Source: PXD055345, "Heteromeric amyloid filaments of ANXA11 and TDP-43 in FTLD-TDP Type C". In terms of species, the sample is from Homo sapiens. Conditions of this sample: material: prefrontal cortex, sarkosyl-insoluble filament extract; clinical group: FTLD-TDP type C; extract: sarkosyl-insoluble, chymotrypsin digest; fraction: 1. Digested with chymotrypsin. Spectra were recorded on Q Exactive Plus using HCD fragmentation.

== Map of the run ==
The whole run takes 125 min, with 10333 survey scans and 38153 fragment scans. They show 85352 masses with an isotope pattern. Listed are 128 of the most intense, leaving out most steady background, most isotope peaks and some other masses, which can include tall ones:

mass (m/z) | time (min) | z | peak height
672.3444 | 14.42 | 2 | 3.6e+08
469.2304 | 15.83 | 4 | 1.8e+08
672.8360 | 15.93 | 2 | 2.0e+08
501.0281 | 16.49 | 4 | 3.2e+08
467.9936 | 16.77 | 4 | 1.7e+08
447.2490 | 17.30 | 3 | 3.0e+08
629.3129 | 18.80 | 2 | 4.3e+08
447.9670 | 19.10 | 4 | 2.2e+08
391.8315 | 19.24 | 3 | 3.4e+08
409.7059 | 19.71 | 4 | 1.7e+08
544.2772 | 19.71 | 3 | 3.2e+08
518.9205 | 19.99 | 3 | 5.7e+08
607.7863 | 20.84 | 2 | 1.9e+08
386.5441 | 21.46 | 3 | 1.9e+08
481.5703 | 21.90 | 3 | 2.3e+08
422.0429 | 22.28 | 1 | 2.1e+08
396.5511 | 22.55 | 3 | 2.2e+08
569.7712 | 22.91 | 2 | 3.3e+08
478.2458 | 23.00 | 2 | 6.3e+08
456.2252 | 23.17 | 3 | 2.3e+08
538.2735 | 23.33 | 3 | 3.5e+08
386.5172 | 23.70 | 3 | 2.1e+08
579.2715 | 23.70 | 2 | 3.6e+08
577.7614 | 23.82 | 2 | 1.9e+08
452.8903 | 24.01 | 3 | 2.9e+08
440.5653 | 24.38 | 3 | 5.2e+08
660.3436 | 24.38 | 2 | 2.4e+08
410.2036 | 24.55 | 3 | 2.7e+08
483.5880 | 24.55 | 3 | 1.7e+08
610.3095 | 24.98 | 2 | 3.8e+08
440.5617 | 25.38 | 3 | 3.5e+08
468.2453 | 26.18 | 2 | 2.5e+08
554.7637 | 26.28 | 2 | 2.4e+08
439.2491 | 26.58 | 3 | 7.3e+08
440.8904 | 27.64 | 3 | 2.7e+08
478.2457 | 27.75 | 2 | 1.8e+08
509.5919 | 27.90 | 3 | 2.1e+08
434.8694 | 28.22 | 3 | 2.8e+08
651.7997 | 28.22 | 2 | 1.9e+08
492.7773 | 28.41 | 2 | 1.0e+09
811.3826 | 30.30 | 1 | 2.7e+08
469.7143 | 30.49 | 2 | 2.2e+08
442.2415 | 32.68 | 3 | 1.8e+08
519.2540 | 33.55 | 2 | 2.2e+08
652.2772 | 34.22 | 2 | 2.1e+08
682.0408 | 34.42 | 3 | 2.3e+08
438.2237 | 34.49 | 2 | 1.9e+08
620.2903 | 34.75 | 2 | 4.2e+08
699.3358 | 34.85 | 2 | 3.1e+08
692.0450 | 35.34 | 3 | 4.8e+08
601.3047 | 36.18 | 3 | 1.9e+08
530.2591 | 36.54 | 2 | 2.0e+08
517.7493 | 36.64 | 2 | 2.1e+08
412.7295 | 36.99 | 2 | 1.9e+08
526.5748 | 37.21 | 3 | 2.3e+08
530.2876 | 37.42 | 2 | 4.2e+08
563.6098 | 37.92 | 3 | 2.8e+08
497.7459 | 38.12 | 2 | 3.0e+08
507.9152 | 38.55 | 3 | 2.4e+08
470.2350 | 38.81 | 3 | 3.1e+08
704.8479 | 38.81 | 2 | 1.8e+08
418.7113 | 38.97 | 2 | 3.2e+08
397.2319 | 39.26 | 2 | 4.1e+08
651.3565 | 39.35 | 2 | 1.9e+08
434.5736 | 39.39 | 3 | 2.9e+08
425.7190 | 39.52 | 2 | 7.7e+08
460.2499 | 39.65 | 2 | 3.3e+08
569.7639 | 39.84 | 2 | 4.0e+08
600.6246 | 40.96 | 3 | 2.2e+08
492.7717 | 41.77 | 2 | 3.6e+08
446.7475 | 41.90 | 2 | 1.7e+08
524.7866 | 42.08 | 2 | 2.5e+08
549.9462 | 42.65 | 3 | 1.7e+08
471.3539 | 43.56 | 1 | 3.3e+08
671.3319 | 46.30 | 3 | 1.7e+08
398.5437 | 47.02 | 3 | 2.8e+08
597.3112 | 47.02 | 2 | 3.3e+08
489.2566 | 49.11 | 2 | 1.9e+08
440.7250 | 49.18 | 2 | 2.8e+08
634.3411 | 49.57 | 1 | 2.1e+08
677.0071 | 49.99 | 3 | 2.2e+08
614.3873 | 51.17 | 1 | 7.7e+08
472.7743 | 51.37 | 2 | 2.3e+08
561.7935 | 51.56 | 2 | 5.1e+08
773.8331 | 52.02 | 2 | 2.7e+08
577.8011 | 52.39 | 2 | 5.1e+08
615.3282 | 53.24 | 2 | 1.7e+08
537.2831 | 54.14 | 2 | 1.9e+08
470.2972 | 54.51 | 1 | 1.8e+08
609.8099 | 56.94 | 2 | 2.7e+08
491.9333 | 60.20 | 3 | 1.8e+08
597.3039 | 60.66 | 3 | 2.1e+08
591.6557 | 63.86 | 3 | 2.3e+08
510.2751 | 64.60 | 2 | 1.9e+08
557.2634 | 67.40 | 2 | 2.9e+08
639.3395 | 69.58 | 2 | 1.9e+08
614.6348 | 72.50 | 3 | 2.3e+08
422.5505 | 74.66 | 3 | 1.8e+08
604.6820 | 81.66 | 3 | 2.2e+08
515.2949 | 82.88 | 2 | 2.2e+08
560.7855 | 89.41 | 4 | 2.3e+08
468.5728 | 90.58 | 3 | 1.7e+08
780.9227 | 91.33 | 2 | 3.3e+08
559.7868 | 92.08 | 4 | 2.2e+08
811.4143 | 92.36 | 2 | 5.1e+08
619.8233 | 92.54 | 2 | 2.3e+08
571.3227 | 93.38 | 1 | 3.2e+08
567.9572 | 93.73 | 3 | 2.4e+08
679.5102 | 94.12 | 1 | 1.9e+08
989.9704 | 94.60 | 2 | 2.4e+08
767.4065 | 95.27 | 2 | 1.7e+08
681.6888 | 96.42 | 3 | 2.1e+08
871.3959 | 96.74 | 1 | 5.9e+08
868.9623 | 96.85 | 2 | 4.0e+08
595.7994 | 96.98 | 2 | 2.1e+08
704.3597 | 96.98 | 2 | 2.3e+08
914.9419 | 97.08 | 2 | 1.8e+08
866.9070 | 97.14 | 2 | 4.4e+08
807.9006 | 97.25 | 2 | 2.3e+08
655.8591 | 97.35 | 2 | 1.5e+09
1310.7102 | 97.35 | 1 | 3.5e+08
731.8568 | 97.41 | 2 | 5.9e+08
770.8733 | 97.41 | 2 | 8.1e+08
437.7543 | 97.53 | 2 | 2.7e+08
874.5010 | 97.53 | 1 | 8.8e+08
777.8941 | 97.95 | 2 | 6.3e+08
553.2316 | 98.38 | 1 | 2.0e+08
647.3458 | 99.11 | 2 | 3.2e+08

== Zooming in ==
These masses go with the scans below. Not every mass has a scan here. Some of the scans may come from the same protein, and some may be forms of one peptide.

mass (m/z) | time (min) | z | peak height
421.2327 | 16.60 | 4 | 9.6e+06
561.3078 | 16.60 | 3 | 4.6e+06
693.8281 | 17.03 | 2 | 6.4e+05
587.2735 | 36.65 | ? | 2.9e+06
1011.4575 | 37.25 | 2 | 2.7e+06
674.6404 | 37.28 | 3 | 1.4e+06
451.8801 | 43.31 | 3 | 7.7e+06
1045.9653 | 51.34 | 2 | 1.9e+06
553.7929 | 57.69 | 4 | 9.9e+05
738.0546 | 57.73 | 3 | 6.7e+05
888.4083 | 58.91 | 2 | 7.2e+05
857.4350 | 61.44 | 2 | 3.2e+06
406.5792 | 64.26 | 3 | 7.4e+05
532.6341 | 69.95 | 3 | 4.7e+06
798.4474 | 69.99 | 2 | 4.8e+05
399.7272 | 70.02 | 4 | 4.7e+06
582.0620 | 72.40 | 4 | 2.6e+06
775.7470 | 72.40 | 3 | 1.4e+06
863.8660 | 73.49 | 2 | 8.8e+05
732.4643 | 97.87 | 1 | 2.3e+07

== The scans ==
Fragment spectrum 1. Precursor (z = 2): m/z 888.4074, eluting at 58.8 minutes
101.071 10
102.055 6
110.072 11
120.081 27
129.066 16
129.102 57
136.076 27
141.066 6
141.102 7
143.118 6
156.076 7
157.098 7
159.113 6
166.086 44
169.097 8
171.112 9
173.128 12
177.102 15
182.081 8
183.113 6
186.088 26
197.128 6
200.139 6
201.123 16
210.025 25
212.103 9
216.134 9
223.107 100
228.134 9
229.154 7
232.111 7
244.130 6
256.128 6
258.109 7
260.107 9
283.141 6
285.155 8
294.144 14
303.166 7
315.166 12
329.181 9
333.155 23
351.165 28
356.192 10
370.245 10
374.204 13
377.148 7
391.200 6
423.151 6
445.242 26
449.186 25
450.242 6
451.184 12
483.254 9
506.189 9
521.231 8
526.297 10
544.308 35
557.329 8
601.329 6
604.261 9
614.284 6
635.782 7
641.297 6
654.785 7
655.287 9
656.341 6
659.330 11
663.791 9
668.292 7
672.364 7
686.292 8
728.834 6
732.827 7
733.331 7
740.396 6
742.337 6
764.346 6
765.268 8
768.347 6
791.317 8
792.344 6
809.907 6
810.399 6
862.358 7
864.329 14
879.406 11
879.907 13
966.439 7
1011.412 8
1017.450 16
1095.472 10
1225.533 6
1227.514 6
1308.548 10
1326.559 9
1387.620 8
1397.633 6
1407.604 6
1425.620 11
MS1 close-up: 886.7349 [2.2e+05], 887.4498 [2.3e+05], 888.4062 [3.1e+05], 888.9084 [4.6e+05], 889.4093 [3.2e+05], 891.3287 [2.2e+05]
First choice: SSKAAVN(+0.98)GYSGSDTVGAGF (almost certain)
From: Heat shock 70 kDa protein 12A (HSPA12A, O43301)
Marked peaks:
166.086 y1+
223.107 y2+
294.144 y3+
351.165 y4+
450.242 y5+
303.166 b3+
374.204 b4+
445.242 b5+
544.308 b6+
659.330 b7+
879.406 b9+
966.439 b10+
1225.533 b13+
1326.559 b14+
663.791 b14++
333.155 y4-H2O+
792.344 y9-H2O+
285.155 b3-H2O+
356.192 b4-H2O+
526.297 b6-H2O+
604.261 b13-H2O++
1308.548 b14-H2O+
654.785 b14-H2O++
655.287 b14-NH3++
732.827 b16-H2O++
733.331 b16-NH3++
768.347 b17-H2O++
101.071 int(GA-CO)
129.066 int(GA)
129.102 int(VG-CO)
143.118 int(AV-CO)
157.098 int(VG)
171.112 int(AV)
173.128 int(TV-CO)
183.113 int(TV-H2O)
186.088 int(GAG)
200.139 int(KA)
201.123 int(TV)
216.134 int(SK)
228.134 int(VGA)
329.181 int(TVGA)
370.245 int(KAAV)
423.151 int(N(+0.98)GYS)
120.081 F immonium
136.076 Y immonium

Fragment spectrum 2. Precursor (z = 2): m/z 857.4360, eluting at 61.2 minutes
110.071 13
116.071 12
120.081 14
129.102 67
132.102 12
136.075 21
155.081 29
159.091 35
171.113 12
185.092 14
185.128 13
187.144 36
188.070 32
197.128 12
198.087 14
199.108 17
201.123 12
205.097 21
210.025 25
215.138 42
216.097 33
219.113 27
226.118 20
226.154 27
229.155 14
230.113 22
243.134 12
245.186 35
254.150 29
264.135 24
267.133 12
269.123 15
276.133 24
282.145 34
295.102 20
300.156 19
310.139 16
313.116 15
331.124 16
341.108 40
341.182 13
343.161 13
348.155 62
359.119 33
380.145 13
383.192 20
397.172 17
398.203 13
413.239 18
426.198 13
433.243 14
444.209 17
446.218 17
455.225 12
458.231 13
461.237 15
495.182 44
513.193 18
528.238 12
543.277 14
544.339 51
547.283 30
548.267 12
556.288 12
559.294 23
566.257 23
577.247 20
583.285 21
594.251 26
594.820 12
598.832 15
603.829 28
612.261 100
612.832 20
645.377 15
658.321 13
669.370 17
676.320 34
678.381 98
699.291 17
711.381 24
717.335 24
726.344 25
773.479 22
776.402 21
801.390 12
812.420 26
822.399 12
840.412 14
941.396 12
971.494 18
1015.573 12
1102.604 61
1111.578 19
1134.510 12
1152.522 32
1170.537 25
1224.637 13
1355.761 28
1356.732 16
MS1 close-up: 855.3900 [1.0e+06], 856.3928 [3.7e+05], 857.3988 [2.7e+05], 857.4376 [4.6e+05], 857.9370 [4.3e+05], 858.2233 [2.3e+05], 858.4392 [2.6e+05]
First choice: EGGDPGVSNQKTPTTIL (almost certain)
From: Heat shock 70 kDa protein 12A (HSPA12A, O43301)
Marked peaks:
132.102 y1+
245.186 y2+
544.339 y5+
645.377 y6+
773.479 y7+
1015.573 y9+
1102.604 y10+
1355.761 y13+
678.381 y13++
359.119 b4+
513.193 b6+
612.261 b7+
699.291 b8+
941.396 b10+
1170.537 b12+
669.370 y13-H2O++
341.108 b4-H2O+
495.182 b6-H2O+
594.251 b7-H2O+
1152.522 b12-H2O+
726.344 b15-H2O++
216.097 a3+
331.124 a4+
254.150 int(PGV)
282.145 int(TPT-H2O)
300.156 int(TPT)
341.182 int(PGVS)
413.239 int(PTTI)
455.225 int(PGVSN)
583.285 int(PGVSNQ)

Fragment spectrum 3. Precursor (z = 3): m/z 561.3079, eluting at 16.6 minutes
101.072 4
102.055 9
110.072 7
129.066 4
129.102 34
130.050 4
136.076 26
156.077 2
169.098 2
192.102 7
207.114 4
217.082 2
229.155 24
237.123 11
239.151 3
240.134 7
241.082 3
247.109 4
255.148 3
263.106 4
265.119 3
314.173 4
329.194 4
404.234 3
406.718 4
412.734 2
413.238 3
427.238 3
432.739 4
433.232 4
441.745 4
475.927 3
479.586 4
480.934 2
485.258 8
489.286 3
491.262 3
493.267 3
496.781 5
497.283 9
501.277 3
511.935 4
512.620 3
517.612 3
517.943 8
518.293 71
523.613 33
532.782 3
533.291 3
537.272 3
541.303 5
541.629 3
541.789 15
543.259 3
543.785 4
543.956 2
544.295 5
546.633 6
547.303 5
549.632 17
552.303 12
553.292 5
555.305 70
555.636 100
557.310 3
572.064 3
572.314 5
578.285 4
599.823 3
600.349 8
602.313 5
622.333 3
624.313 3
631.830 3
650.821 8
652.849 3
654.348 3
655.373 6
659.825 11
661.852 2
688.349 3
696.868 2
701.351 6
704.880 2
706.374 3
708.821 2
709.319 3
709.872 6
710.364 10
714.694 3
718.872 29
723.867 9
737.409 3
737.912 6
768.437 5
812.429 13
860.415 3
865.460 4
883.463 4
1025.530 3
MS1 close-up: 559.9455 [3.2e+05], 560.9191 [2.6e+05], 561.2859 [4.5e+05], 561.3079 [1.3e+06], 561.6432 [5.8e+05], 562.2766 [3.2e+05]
First choice: ESRKRAAAPDRTNPL (almost certain)
From: Heat shock 70 kDa protein 12A (HSPA12A, O43301)
Marked peaks:
229.155 y2+
600.349 y5+
812.429 y7+
406.718 y7++
883.463 y8+
655.373 y12++
489.286 y13+++
518.293 y14+++
217.082 b2+
501.277 b4+
329.194 b5++
541.789 b10++
865.460 y8-H2O+
433.232 y8-H2O++
427.238 b8-NH3++
532.782 b10-H2O++
661.852 b12-NH3++
718.872 b13-NH3++
102.055 a1+
555.305 parent-H2O+++
555.636 parent-NH3+++
240.134 int(AAP)

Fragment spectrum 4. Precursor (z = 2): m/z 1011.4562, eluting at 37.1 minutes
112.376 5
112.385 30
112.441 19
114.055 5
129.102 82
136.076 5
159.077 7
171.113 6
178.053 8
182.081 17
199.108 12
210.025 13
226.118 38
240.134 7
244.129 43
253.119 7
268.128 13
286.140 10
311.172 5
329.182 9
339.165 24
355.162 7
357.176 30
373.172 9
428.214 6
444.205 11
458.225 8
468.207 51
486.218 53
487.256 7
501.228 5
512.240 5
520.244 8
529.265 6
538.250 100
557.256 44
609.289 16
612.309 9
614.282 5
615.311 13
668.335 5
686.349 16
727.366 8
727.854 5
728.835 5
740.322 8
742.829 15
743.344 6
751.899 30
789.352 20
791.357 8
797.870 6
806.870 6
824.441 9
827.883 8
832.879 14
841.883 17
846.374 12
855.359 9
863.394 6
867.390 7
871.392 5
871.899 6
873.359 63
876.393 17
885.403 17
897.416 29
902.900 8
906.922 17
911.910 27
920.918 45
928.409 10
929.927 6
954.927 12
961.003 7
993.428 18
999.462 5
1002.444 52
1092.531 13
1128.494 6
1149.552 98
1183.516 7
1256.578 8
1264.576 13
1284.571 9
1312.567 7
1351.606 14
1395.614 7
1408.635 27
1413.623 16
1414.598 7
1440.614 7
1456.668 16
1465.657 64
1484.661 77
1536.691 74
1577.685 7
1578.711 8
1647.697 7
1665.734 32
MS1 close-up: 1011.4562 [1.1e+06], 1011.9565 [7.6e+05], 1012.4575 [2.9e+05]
First choice: (+42.01)-ADKEAGGSDGPRETAPTSAY (almost certain)
From: Heat shock 70 kDa protein 12A (HSPA12A, O43301)
Marked peaks:
182.081 y1+
253.119 y2+
538.250 y5+
609.289 y6+
1092.531 y10+
1149.552 y11+
1264.576 y12+
1351.606 y13+
1408.635 y14+
1465.657 y15+
1536.691 y16+
1665.734 y17+
897.416 y18++
954.927 y19++
114.055 b1+
357.176 b3+
486.218 b4+
557.256 b5+
614.282 b6+
873.359 b9+
1312.567 b13+
1413.623 b14+
1484.661 b15+
742.829 b15++
791.357 b16++
841.883 b17++
885.403 b18++
920.918 b19++
520.244 y5-H2O+
339.165 b3-H2O+
468.207 b4-H2O+
740.322 b8-H2O+
1395.614 b14-H2O+
832.879 b17-H2O++
876.393 b18-H2O++
911.910 b19-H2O++
329.182 a3+
458.225 a4+
529.265 a5+
1456.668 a15+
1002.444 parent-H2O++
159.077 int(SA)
171.113 int(PT-CO)
199.108 int(PT)
244.129 int(DK)
268.128 int(PTS-H2O)
286.140 int(PTS)
355.162 int(DKE-H2O)
373.172 int(DKE)
136.076 Y immonium

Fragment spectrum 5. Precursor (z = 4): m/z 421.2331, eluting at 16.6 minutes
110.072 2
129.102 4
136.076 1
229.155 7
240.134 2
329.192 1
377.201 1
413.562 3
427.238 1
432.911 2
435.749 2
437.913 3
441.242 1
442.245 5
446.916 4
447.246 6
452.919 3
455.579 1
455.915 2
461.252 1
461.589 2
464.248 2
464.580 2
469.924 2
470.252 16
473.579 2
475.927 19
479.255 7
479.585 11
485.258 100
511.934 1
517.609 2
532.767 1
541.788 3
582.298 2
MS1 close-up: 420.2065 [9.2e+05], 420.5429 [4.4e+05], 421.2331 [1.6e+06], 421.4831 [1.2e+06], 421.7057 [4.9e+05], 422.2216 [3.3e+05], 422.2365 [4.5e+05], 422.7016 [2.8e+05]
The same neutral mass as scan 3, at another charge and at about the same time. The peaks in common include that scan's b5++, b10++ and y2+.
First choice: ESRKRAAAPDRTNPL (almost certain)
From: Heat shock 70 kDa protein 12A (HSPA12A, O43301)
Marked peaks:
229.155 y2+
329.192 b5++
435.749 b8++
541.788 b10++
413.562 b11+++
447.246 b12+++
485.258 b13+++
517.609 b14+++
427.238 b8-NH3++
240.134 int(AAP)

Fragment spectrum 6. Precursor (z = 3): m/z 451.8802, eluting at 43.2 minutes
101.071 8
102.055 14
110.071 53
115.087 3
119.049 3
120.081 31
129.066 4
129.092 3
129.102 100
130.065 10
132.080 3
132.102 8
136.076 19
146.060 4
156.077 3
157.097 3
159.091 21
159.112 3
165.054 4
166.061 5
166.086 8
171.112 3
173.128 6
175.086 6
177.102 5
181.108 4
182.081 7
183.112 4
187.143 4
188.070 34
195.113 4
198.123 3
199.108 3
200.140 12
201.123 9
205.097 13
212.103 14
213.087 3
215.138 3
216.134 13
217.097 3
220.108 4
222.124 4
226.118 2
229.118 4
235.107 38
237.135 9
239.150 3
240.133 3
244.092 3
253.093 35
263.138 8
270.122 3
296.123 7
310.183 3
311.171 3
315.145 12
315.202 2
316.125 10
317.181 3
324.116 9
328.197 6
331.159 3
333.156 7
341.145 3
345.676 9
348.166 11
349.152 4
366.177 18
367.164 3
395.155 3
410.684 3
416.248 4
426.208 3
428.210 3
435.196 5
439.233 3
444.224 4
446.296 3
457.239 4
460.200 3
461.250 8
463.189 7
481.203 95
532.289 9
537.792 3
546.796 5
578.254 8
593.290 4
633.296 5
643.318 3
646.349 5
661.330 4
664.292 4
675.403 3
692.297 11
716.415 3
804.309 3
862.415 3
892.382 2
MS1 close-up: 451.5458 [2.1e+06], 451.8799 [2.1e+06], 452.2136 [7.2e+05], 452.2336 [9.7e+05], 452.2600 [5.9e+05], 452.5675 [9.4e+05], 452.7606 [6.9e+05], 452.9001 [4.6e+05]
First choice: HDLDPNEAKQW selected as M+1 (almost certain)
From: Heat shock 70 kDa protein 12A (HSPA12A, O43301)
Marked peaks:
205.097 y1+
333.156 y2+
461.250 y3+
532.289 y4+
661.330 y5+
253.093 b2+
366.177 b3+
481.203 b4+
578.254 b5+
692.297 b6+
892.382 b8+
315.145 y2-H2O+
316.125 y2-NH3+
444.224 y3-NH3+
643.318 y5-H2O+
348.166 b3-H2O+
463.189 b4-H2O+
804.309 b7-NH3+
328.197 int(AKQ)
341.145 int(PNE)
457.239 int(EAKQ)
101.071 Q immonium
102.055 E immonium
110.071 H immonium
159.091 W immonium

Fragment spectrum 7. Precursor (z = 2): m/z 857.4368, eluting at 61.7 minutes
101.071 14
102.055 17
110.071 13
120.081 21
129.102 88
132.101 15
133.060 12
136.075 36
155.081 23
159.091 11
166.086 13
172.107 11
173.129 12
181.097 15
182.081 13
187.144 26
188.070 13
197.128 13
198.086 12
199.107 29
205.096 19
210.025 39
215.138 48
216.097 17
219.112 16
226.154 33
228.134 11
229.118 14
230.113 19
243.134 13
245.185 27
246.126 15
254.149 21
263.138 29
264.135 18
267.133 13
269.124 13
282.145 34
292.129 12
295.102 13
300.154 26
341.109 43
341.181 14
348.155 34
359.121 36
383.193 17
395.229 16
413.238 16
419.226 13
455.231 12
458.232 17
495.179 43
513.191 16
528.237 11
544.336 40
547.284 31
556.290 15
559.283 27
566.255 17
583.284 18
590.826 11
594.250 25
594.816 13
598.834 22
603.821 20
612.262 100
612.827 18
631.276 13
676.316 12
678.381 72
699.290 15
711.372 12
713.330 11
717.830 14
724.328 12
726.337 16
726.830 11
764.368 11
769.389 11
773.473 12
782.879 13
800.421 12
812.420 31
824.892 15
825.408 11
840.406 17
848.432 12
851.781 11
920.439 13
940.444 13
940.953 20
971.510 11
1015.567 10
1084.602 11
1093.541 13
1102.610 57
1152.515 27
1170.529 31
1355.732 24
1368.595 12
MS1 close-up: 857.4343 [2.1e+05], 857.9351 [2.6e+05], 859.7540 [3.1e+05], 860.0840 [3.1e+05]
The same precursor as scan 2. Shared peaks include scan 2's y1+, y2+, y5+, y7+, y9+, y10+, y13+ and y13++.
First choice: EGGDPGVSNQKTPTTIL (almost certain)
From: Heat shock 70 kDa protein 12A (HSPA12A, O43301)
Marked peaks:
132.101 y1+
245.185 y2+
544.336 y5+
773.473 y7+
1015.567 y9+
1102.610 y10+
1355.732 y13+
678.381 y13++
359.121 b4+
513.191 b6+
612.262 b7+
699.290 b8+
1170.529 b12+
1084.602 y10-H2O+
341.109 b4-H2O+
495.179 b6-H2O+
594.250 b7-H2O+
1152.515 b12-H2O+
676.316 b14-NH3++
726.337 b15-H2O++
726.830 b15-NH3++
782.879 b16-H2O++
102.055 a1+
216.097 a3+
848.432 parent-H2O++
254.149 int(PGV)
282.145 int(TPT-H2O)
300.154 int(TPT)
341.181 int(PGVS)
413.238 int(PTTI)
458.232 int(SNQK)
583.284 int(PGVSNQ)
101.071 Q immonium

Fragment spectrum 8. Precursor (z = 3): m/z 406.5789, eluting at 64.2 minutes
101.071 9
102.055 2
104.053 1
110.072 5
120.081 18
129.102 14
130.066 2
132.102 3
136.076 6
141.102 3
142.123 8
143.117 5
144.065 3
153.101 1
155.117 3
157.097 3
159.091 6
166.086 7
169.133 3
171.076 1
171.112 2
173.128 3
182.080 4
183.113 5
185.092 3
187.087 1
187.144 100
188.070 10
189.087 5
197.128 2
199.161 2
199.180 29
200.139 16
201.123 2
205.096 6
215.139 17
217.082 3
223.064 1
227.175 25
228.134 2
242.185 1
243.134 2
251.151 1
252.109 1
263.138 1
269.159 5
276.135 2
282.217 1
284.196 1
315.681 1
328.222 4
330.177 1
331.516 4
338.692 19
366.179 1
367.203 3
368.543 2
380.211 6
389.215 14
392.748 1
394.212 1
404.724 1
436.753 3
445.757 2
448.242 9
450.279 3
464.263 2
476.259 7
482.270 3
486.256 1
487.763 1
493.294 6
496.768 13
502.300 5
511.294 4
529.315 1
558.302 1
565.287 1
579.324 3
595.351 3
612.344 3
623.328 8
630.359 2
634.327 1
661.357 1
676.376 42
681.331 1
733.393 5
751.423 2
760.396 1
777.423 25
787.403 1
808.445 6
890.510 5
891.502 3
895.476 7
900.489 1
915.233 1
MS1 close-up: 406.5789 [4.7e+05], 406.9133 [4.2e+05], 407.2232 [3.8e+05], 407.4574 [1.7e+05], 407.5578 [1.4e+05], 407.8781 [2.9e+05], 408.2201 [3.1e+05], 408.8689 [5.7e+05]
First choice: TILLTPERKF (almost certain)
From: Heat shock 70 kDa protein 12A (HSPA12A, O43301)
Marked peaks:
166.086 y1+
450.279 y3+
579.324 y4+
676.376 y5+
338.692 y5++
777.423 y6+
389.215 y6++
890.510 y7+
445.757 y7++
502.300 y8++
215.139 b2+
328.222 b3+
330.177 y5-NH3++
760.396 y6-NH3+
380.211 y6-H2O++
436.753 y7-H2O++
493.294 y8-H2O++
197.128 b2-H2O+
187.144 a2+
199.180 int(IL-CO)
227.175 int(IL)
511.294 int(PERK)
102.055 E immonium
120.081 F immonium

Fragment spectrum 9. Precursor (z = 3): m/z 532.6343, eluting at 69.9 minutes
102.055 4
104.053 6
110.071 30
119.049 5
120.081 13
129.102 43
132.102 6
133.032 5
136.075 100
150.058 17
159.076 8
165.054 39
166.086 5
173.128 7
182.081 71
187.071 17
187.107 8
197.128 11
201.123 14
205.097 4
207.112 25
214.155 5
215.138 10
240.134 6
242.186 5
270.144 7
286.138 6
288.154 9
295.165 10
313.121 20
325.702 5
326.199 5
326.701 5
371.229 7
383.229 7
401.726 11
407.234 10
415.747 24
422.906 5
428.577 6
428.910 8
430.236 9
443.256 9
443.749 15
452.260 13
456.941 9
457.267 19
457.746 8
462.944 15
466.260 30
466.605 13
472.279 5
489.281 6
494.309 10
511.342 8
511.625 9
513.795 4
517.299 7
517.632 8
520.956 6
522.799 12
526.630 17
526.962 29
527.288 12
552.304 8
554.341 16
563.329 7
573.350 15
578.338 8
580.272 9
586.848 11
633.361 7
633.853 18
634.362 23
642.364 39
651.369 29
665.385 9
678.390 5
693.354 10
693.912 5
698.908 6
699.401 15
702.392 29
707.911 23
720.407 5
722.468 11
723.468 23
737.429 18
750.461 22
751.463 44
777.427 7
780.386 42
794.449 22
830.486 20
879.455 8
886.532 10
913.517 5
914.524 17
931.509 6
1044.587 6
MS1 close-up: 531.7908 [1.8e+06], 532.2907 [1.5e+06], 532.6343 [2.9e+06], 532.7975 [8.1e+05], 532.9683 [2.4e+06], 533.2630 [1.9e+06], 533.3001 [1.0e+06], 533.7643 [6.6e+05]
First choice: QIRLPEGHLKELY (almost certain)
From: Heat shock 70 kDa protein 12A (HSPA12A, O43301)
Marked peaks:
182.081 y1+
295.165 y2+
552.304 y4+
665.385 y5+
401.726 y6++
430.236 y7++
737.429 b6+
794.449 b7+
931.509 b8+
466.260 b8++
1044.587 b9+
522.799 b9++
586.848 b10++
651.369 b11++
707.911 b12++
494.309 b4-NH3+
720.407 b6-NH3+
777.427 b7-NH3+
457.746 b8-NH3++
513.795 b9-H2O++
578.338 b10-NH3++
642.364 b11-H2O++
698.908 b12-H2O++
699.401 b12-NH3++
214.155 a2+
526.630 parent-H2O+++
526.962 parent-NH3+++
371.229 int(LKE)
102.055 E immonium
110.071 H immonium
136.075 Y immonium

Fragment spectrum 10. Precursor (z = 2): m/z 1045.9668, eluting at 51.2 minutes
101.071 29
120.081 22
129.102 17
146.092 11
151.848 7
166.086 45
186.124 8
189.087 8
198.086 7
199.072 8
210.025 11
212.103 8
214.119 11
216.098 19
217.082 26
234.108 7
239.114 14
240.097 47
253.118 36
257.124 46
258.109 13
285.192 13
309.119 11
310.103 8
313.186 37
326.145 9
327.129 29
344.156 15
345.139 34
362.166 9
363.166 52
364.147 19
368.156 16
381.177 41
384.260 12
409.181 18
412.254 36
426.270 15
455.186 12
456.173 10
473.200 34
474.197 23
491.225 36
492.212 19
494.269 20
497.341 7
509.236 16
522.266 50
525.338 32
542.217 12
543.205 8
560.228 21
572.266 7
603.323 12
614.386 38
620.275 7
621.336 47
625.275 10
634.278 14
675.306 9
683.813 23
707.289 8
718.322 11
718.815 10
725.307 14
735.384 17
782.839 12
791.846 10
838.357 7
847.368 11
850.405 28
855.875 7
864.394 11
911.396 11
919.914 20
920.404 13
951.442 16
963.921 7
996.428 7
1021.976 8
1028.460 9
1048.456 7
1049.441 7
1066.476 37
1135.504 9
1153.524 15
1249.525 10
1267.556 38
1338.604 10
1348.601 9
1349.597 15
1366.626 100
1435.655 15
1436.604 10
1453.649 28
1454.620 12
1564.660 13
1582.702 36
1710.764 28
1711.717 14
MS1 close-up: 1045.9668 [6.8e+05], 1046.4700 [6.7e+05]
First choice: SPSHIVNDTDSNVSEQQSF (almost certain)
From: Heat shock 70 kDa protein 12A (HSPA12A, O43301)
Marked peaks:
166.086 y1+
253.118 y2+
381.177 y3+
509.236 y4+
725.307 y6+
409.181 b4+
522.266 b5+
621.336 b6+
735.384 b7+
850.405 b8+
951.442 b9+
1066.476 b10+
1153.524 b11+
1267.556 b12+
634.278 b12++
1366.626 b13+
683.813 b13++
1453.649 b14+
1582.702 b15+
791.846 b15++
1710.764 b16+
855.875 b16++
919.914 b17++
363.166 y3-H2O+
364.147 y3-NH3+
491.225 y4-H2O+
492.212 y4-NH3+
620.275 y5-H2O+
707.289 y6-H2O+
920.404 y8-H2O+
603.323 b6-H2O+
1048.456 b10-H2O+
1049.441 b10-NH3+
1135.504 b11-H2O+
1249.525 b12-H2O+
625.275 b12-H2O++
1348.601 b13-H2O+
1349.597 b13-NH3+
675.306 b13-NH3++
1435.655 b14-H2O+
1436.604 b14-NH3+
718.322 b14-H2O++
718.815 b14-NH3++
1564.660 b15-H2O+
782.839 b15-H2O++
847.368 b16-NH3++
911.396 b17-NH3++
494.269 a5+
186.124 int(VN-CO)
189.087 int(DT-CO)
198.086 int(QS-H2O)
199.072 int(DT-H2O)
214.119 int(VN)
216.098 int(QS)
217.082 int(DT)
240.097 int(EQ-H2O)
257.124 int(QQ)
258.109 int(EQ)
326.145 int(QQS-H2O)
327.129 int(SEQ-H2O)
344.156 int(QQS)
345.139 int(SEQ)
473.200 int(SEQQ)
101.071 Q immonium
120.081 F immonium

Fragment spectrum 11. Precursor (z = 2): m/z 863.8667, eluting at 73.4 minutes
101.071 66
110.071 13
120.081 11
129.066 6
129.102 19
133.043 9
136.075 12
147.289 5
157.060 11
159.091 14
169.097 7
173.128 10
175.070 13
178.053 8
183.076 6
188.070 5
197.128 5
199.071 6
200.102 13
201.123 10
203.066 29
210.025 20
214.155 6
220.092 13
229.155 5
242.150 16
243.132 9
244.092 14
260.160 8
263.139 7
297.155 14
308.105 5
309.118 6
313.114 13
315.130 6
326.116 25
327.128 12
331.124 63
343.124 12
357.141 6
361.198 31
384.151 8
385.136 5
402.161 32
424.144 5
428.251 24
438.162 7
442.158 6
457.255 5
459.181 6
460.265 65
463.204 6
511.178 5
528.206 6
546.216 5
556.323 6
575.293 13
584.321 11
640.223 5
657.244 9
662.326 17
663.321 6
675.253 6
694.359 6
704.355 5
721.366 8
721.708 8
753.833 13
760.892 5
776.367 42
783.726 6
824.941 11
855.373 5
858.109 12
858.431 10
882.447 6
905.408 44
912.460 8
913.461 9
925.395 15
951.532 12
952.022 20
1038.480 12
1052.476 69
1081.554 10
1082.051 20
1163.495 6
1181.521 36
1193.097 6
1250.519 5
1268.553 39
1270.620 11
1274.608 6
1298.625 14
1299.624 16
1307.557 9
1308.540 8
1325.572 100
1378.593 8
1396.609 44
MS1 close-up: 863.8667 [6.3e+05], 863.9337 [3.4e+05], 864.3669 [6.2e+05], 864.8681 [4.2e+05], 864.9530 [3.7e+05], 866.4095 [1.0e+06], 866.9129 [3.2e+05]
First choice: SDQAGSEFENSDVRW (almost certain)
From: Heat shock 70 kDa protein 12A (HSPA12A, O43301)
Marked peaks:
361.198 y2+
460.265 y3+
575.293 y4+
662.326 y5+
776.367 y6+
905.408 y7+
1052.476 y8+
1181.521 y9+
1268.553 y10+
1325.572 y11+
1396.609 y12+
203.066 b2+
331.124 b3+
402.161 b4+
459.181 b5+
546.216 b6+
675.253 b7+
1307.557 y11-H2O+
1308.540 y11-NH3+
1378.593 y12-H2O+
753.833 y13-H2O++
313.114 b3-H2O+
384.151 b4-H2O+
385.136 b4-NH3+
442.158 b5-NH3+
528.206 b6-H2O+
657.244 b7-H2O+
175.070 a2+
129.066 int(AG)
200.102 int(QA)
244.092 int(DQ)
315.130 int(DQA)
101.071 Q immonium
120.081 F immonium
159.091 W immonium

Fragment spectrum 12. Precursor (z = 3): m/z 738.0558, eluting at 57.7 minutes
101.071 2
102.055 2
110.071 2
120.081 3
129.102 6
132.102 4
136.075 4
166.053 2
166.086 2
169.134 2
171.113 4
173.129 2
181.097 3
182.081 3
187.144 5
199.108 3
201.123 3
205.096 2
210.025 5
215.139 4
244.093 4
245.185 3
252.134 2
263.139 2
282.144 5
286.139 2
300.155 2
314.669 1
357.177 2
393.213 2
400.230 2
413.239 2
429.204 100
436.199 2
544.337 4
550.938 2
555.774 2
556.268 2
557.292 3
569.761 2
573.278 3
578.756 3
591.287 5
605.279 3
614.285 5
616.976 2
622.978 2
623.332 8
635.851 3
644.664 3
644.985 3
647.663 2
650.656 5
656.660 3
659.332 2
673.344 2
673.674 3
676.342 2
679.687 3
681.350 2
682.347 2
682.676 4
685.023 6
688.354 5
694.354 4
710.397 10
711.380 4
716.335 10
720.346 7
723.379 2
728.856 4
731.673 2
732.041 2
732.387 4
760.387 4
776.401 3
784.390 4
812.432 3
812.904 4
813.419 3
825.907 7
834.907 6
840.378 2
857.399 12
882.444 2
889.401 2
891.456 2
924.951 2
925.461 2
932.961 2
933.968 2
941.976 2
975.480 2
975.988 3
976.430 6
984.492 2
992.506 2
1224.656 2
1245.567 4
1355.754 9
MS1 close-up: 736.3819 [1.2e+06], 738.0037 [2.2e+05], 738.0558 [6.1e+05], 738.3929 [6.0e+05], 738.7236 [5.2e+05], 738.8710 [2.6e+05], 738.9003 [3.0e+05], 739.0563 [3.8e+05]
Against scan 7, the neutral mass is about 498.29 Da heavier. The peaks in common include that scan's y1+, y2+, y5+ and y13+. Shifted by that mass: scan 7's b4+ to 857.399 (b7+ here).
First choice: RRWEGGDPGVSNQKTPTTIL (highly likely)
From: Heat shock 70 kDa protein 12A (HSPA12A, O43301)
Marked peaks:
132.102 y1+
245.185 y2+
544.337 y5+
1355.754 y13+
314.669 b4++
857.399 b7+
429.204 b7++
555.774 b10++
720.346 b13++
784.390 b14++
834.907 b15++
933.968 b17++
984.492 b18++
941.976 y18-NH3++
840.378 b7-NH3+
825.907 b15-H2O++
924.951 b17-H2O++
925.461 b17-NH3++
975.480 b18-H2O++
975.988 b18-NH3++
732.041 parent-H2O+++
732.387 parent-NH3+++
171.113 int(TP-CO)
181.097 int(TP-H2O)
187.144 int(TI-CO)
199.108 int(TP)
215.139 int(TI)
244.093 int(EGG)
282.144 int(TPT-H2O)
300.155 int(TPT)
413.239 int(PTTI)
101.071 Q immonium
102.055 E immonium

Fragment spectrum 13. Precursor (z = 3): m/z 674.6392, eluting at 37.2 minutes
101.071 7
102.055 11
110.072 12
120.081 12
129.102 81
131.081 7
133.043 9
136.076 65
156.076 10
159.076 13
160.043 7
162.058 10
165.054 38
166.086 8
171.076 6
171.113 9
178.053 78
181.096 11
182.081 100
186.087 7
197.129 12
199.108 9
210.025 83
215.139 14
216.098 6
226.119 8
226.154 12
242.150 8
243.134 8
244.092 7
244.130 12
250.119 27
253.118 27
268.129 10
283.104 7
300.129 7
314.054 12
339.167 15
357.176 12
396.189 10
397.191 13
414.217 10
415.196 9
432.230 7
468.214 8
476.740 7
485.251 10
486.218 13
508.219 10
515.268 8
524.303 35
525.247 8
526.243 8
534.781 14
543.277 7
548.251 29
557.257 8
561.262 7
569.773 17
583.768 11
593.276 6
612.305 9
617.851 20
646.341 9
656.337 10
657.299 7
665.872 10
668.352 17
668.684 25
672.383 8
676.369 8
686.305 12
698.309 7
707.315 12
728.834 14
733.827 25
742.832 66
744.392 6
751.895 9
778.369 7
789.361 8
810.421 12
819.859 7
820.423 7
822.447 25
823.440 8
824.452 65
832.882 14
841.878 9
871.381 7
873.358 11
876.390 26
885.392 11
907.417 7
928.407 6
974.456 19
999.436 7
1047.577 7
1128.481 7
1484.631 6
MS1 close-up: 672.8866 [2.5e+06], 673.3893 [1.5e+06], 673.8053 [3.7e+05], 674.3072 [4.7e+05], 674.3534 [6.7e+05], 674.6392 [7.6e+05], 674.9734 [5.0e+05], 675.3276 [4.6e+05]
First choice: (+42.01)-ADKEAGGSDGPRETAPTSAY (less likely)
From: Heat shock 70 kDa protein 12A (HSPA12A, O43301), if the peptide is right
Marked peaks:
182.081 y1+
253.118 y2+
357.176 b3+
486.218 b4+
557.257 b5+
873.358 b9+
707.315 b14++
742.832 b15++
841.878 b17++
885.392 b18++
339.167 b3-H2O+
698.309 b14-H2O++
733.827 b15-H2O++
832.882 b17-H2O++
876.390 b18-H2O++
186.087 int(AGG)
102.055 E immonium
136.076 Y immonium

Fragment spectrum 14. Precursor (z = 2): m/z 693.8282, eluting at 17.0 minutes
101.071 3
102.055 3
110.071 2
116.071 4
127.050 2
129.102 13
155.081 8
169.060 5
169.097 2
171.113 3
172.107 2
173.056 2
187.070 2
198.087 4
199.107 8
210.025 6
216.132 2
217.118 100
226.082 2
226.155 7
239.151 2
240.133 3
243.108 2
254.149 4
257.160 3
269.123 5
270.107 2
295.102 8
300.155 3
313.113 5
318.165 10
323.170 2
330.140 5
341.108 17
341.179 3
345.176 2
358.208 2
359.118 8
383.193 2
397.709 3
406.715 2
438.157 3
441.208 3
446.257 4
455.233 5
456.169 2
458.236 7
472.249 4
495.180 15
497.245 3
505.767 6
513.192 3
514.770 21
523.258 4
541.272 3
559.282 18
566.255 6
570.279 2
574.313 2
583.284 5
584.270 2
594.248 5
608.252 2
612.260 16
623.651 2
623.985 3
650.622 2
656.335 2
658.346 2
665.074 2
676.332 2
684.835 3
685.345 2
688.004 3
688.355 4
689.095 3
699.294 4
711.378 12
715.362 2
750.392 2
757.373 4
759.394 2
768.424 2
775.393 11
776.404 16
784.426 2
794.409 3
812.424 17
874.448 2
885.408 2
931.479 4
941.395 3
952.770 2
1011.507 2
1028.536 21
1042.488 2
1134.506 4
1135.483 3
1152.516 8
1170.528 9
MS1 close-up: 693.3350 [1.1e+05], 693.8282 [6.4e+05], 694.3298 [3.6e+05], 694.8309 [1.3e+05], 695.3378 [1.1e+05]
Against scan 2, the neutral mass is about 327.22 Da lighter. Recurring here: that scan's b4+, b6+, b7+, b8+, b10+ and b12+. Moved by the same mass: that scan's y5+ to 217.118 (y2+ here), y6+ to 318.165 (y3+ here), y7+ to 446.257 (y4+ here), y9+ to 688.355 (y6+ here), y10+ to 775.393 (y7+ here).
First choice: EGGDPGVSNQKTPT (almost certain)
From: Heat shock 70 kDa protein 12A (HSPA12A, O43301)
Marked peaks:
217.118 y2+
318.165 y3+
446.257 y4+
574.313 y5+
688.355 y6+
775.393 y7+
874.448 y8+
931.479 y9+
1028.536 y10+
514.770 y10++
187.070 b2+
359.118 b4+
456.169 b5+
513.192 b6+
612.260 b7+
699.294 b8+
941.395 b10+
1170.528 b12+
199.107 y2-H2O+
300.155 y3-H2O+
757.373 y7-H2O+
1011.507 y10-NH3+
505.767 y10-H2O++
169.060 b2-H2O+
226.082 b3-H2O+
341.108 b4-H2O+
438.157 b5-H2O+
495.180 b6-H2O+
594.248 b7-H2O+
1152.516 b12-H2O+
102.055 a1+
155.081 int(PG)
173.056 int(GD)
243.108 int(NQ)
254.149 int(PGV)
257.160 int(QK)
270.107 int(GDP)
330.140 int(SNQ)
341.179 int(PGVS)
358.208 int(QKT)
458.236 int(SNQK)
472.249 int(NQKT)
583.284 int(PGVSNQ)
101.071 Q immonium

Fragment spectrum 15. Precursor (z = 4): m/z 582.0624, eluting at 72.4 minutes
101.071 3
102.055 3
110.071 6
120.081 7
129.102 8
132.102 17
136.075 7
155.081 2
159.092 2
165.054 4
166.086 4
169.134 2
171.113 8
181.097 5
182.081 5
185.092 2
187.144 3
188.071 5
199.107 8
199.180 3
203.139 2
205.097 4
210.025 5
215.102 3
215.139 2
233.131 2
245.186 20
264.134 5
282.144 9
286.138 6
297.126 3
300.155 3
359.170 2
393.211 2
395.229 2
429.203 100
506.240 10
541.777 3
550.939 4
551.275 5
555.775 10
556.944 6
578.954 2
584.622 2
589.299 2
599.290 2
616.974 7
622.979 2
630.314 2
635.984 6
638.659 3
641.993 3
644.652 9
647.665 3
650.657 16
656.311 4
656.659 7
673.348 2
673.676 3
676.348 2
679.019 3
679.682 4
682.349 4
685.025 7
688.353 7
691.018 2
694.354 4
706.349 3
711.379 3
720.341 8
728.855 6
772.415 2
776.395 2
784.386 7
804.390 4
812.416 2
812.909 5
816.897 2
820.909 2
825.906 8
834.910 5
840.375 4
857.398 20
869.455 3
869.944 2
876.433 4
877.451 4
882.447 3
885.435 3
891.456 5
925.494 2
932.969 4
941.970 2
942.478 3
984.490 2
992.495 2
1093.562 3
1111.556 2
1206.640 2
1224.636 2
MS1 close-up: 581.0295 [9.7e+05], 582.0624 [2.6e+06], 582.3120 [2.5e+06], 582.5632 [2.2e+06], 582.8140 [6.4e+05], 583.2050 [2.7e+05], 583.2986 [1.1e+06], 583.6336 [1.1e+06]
Relative to scan 12, this peptide measures about 113.07 Da heavier. Shared peaks include that scan's b7++, b10++, b13++, b14++, b15++, b18++, y1+ and y2+.
First choice: RRWEGGDPGVSNQKTPTTILL (almost certain)
From: Heat shock 70 kDa protein 12A (HSPA12A, O43301)
Marked peaks:
132.102 y1+
245.186 y2+
857.398 b7+
429.203 b7++
506.240 b9++
555.775 b10++
599.290 b11++
656.311 b12++
720.341 b13++
784.386 b14++
834.910 b15++
556.944 b15+++
589.299 b16+++
622.979 b17+++
984.490 b18++
656.659 b18+++
694.354 b19+++
840.375 b7-NH3+
825.906 b15-H2O++
155.081 int(PG)
171.113 int(TP-CO)
181.097 int(TP-H2O)
187.144 int(TI-CO)
199.107 int(TP)
215.139 int(TI)
282.144 int(TPT-H2O)
300.155 int(TPT)
101.071 Q immonium
102.055 E immonium
159.092 W immonium

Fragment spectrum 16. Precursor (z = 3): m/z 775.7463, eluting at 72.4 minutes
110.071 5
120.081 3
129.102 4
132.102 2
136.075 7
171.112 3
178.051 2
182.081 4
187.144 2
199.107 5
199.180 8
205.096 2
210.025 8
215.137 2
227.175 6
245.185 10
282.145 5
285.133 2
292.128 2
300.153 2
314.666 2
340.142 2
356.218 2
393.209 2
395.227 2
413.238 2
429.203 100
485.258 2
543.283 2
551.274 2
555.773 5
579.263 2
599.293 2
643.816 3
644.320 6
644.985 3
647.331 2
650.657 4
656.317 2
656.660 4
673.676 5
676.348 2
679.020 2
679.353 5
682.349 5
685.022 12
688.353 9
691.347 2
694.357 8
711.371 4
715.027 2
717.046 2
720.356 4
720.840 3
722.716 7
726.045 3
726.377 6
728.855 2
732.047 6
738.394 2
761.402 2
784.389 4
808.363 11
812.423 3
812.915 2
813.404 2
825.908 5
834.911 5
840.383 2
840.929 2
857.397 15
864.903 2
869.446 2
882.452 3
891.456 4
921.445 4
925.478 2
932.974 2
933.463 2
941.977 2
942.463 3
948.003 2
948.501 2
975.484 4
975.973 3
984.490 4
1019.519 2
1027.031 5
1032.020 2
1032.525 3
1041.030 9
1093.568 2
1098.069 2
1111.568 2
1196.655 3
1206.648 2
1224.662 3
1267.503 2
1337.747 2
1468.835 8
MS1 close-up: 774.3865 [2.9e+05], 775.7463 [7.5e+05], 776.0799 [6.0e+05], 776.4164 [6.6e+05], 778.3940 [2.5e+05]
Same neutral mass as scan 15, at another charge and at about the same time. Recurring here: that scan's b10++, b11++, b12++, b14++, b15++, b18++, y1+ and y2+.
First choice: RRWEGGDPGVSNQKTPTTILL (almost certain)
From: Heat shock 70 kDa protein 12A (HSPA12A, O43301)
Marked peaks:
132.102 y1+
245.185 y2+
1468.835 y14+
314.666 b4++
857.397 b7+
429.203 b7++
555.773 b10++
599.293 b11++
656.317 b12++
784.389 b14++
834.911 b15++
984.490 b18++
1041.030 b19++
227.175 y2-H2O+
812.423 y16-NH3++
840.929 y17-NH3++
840.383 b7-NH3+
825.908 b15-H2O++
975.484 b18-H2O++
975.973 b18-NH3++
1032.020 b19-H2O++
1032.525 b19-NH3++
171.112 int(TP-CO)
187.144 int(TI-CO)
199.107 int(TP)
215.137 int(TI)
282.145 int(TPT-H2O)
300.153 int(TPT)
413.238 int(PTTI)

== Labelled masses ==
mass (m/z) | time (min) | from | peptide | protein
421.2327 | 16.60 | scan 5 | ESRKRAAAPDRTNPL | HSPA12A
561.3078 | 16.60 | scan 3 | ESRKRAAAPDRTNPL | HSPA12A
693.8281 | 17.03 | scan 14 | EGGDPGVSNQKTPT | HSPA12A
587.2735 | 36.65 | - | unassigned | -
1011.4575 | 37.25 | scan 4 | (+42.01)-ADKEAGGSDGPRETAPTSAY | HSPA12A
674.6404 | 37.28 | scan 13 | (+42.01)-ADKEAGGSDGPRETAPTSAY (only a guess) | HSPA12A, if the peptide is right
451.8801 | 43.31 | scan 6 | HDLDPNEAKQW selected as M+1 | HSPA12A
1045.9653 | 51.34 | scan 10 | SPSHIVNDTDSNVSEQQSF | HSPA12A
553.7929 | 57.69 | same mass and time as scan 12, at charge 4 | RRWEGGDPGVSNQKTPTTIL | HSPA12A
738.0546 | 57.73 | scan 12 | RRWEGGDPGVSNQKTPTTIL | HSPA12A
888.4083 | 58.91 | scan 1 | SSKAAVN(+0.98)GYSGSDTVGAGF | HSPA12A
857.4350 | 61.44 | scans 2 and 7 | EGGDPGVSNQKTPTTIL | HSPA12A
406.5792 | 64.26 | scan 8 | TILLTPERKF | HSPA12A
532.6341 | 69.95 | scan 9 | QIRLPEGHLKELY | HSPA12A
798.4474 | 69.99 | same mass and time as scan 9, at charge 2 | QIRLPEGHLKELY | HSPA12A
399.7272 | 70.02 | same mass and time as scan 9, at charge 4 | QIRLPEGHLKELY | HSPA12A
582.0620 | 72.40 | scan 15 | RRWEGGDPGVSNQKTPTTILL | HSPA12A
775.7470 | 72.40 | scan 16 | RRWEGGDPGVSNQKTPTTILL | HSPA12A
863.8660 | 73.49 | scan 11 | SDQAGSEFENSDVRW | HSPA12A
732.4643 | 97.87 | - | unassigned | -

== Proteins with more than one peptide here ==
- Scans 1, 2, 3, 4, 5, 6, 7, 8, 9, 10, 11, 12, 14, 15 and 16: 12 peptides of Heat shock 70 kDa protein 12A (HSPA12A, O43301). These scans cover residues 2-21, 37-55, 85-111, 123-133, 185-199, 258-276, 327-339 and 387-401 of its 675 residues. Scan 13 may belong here too.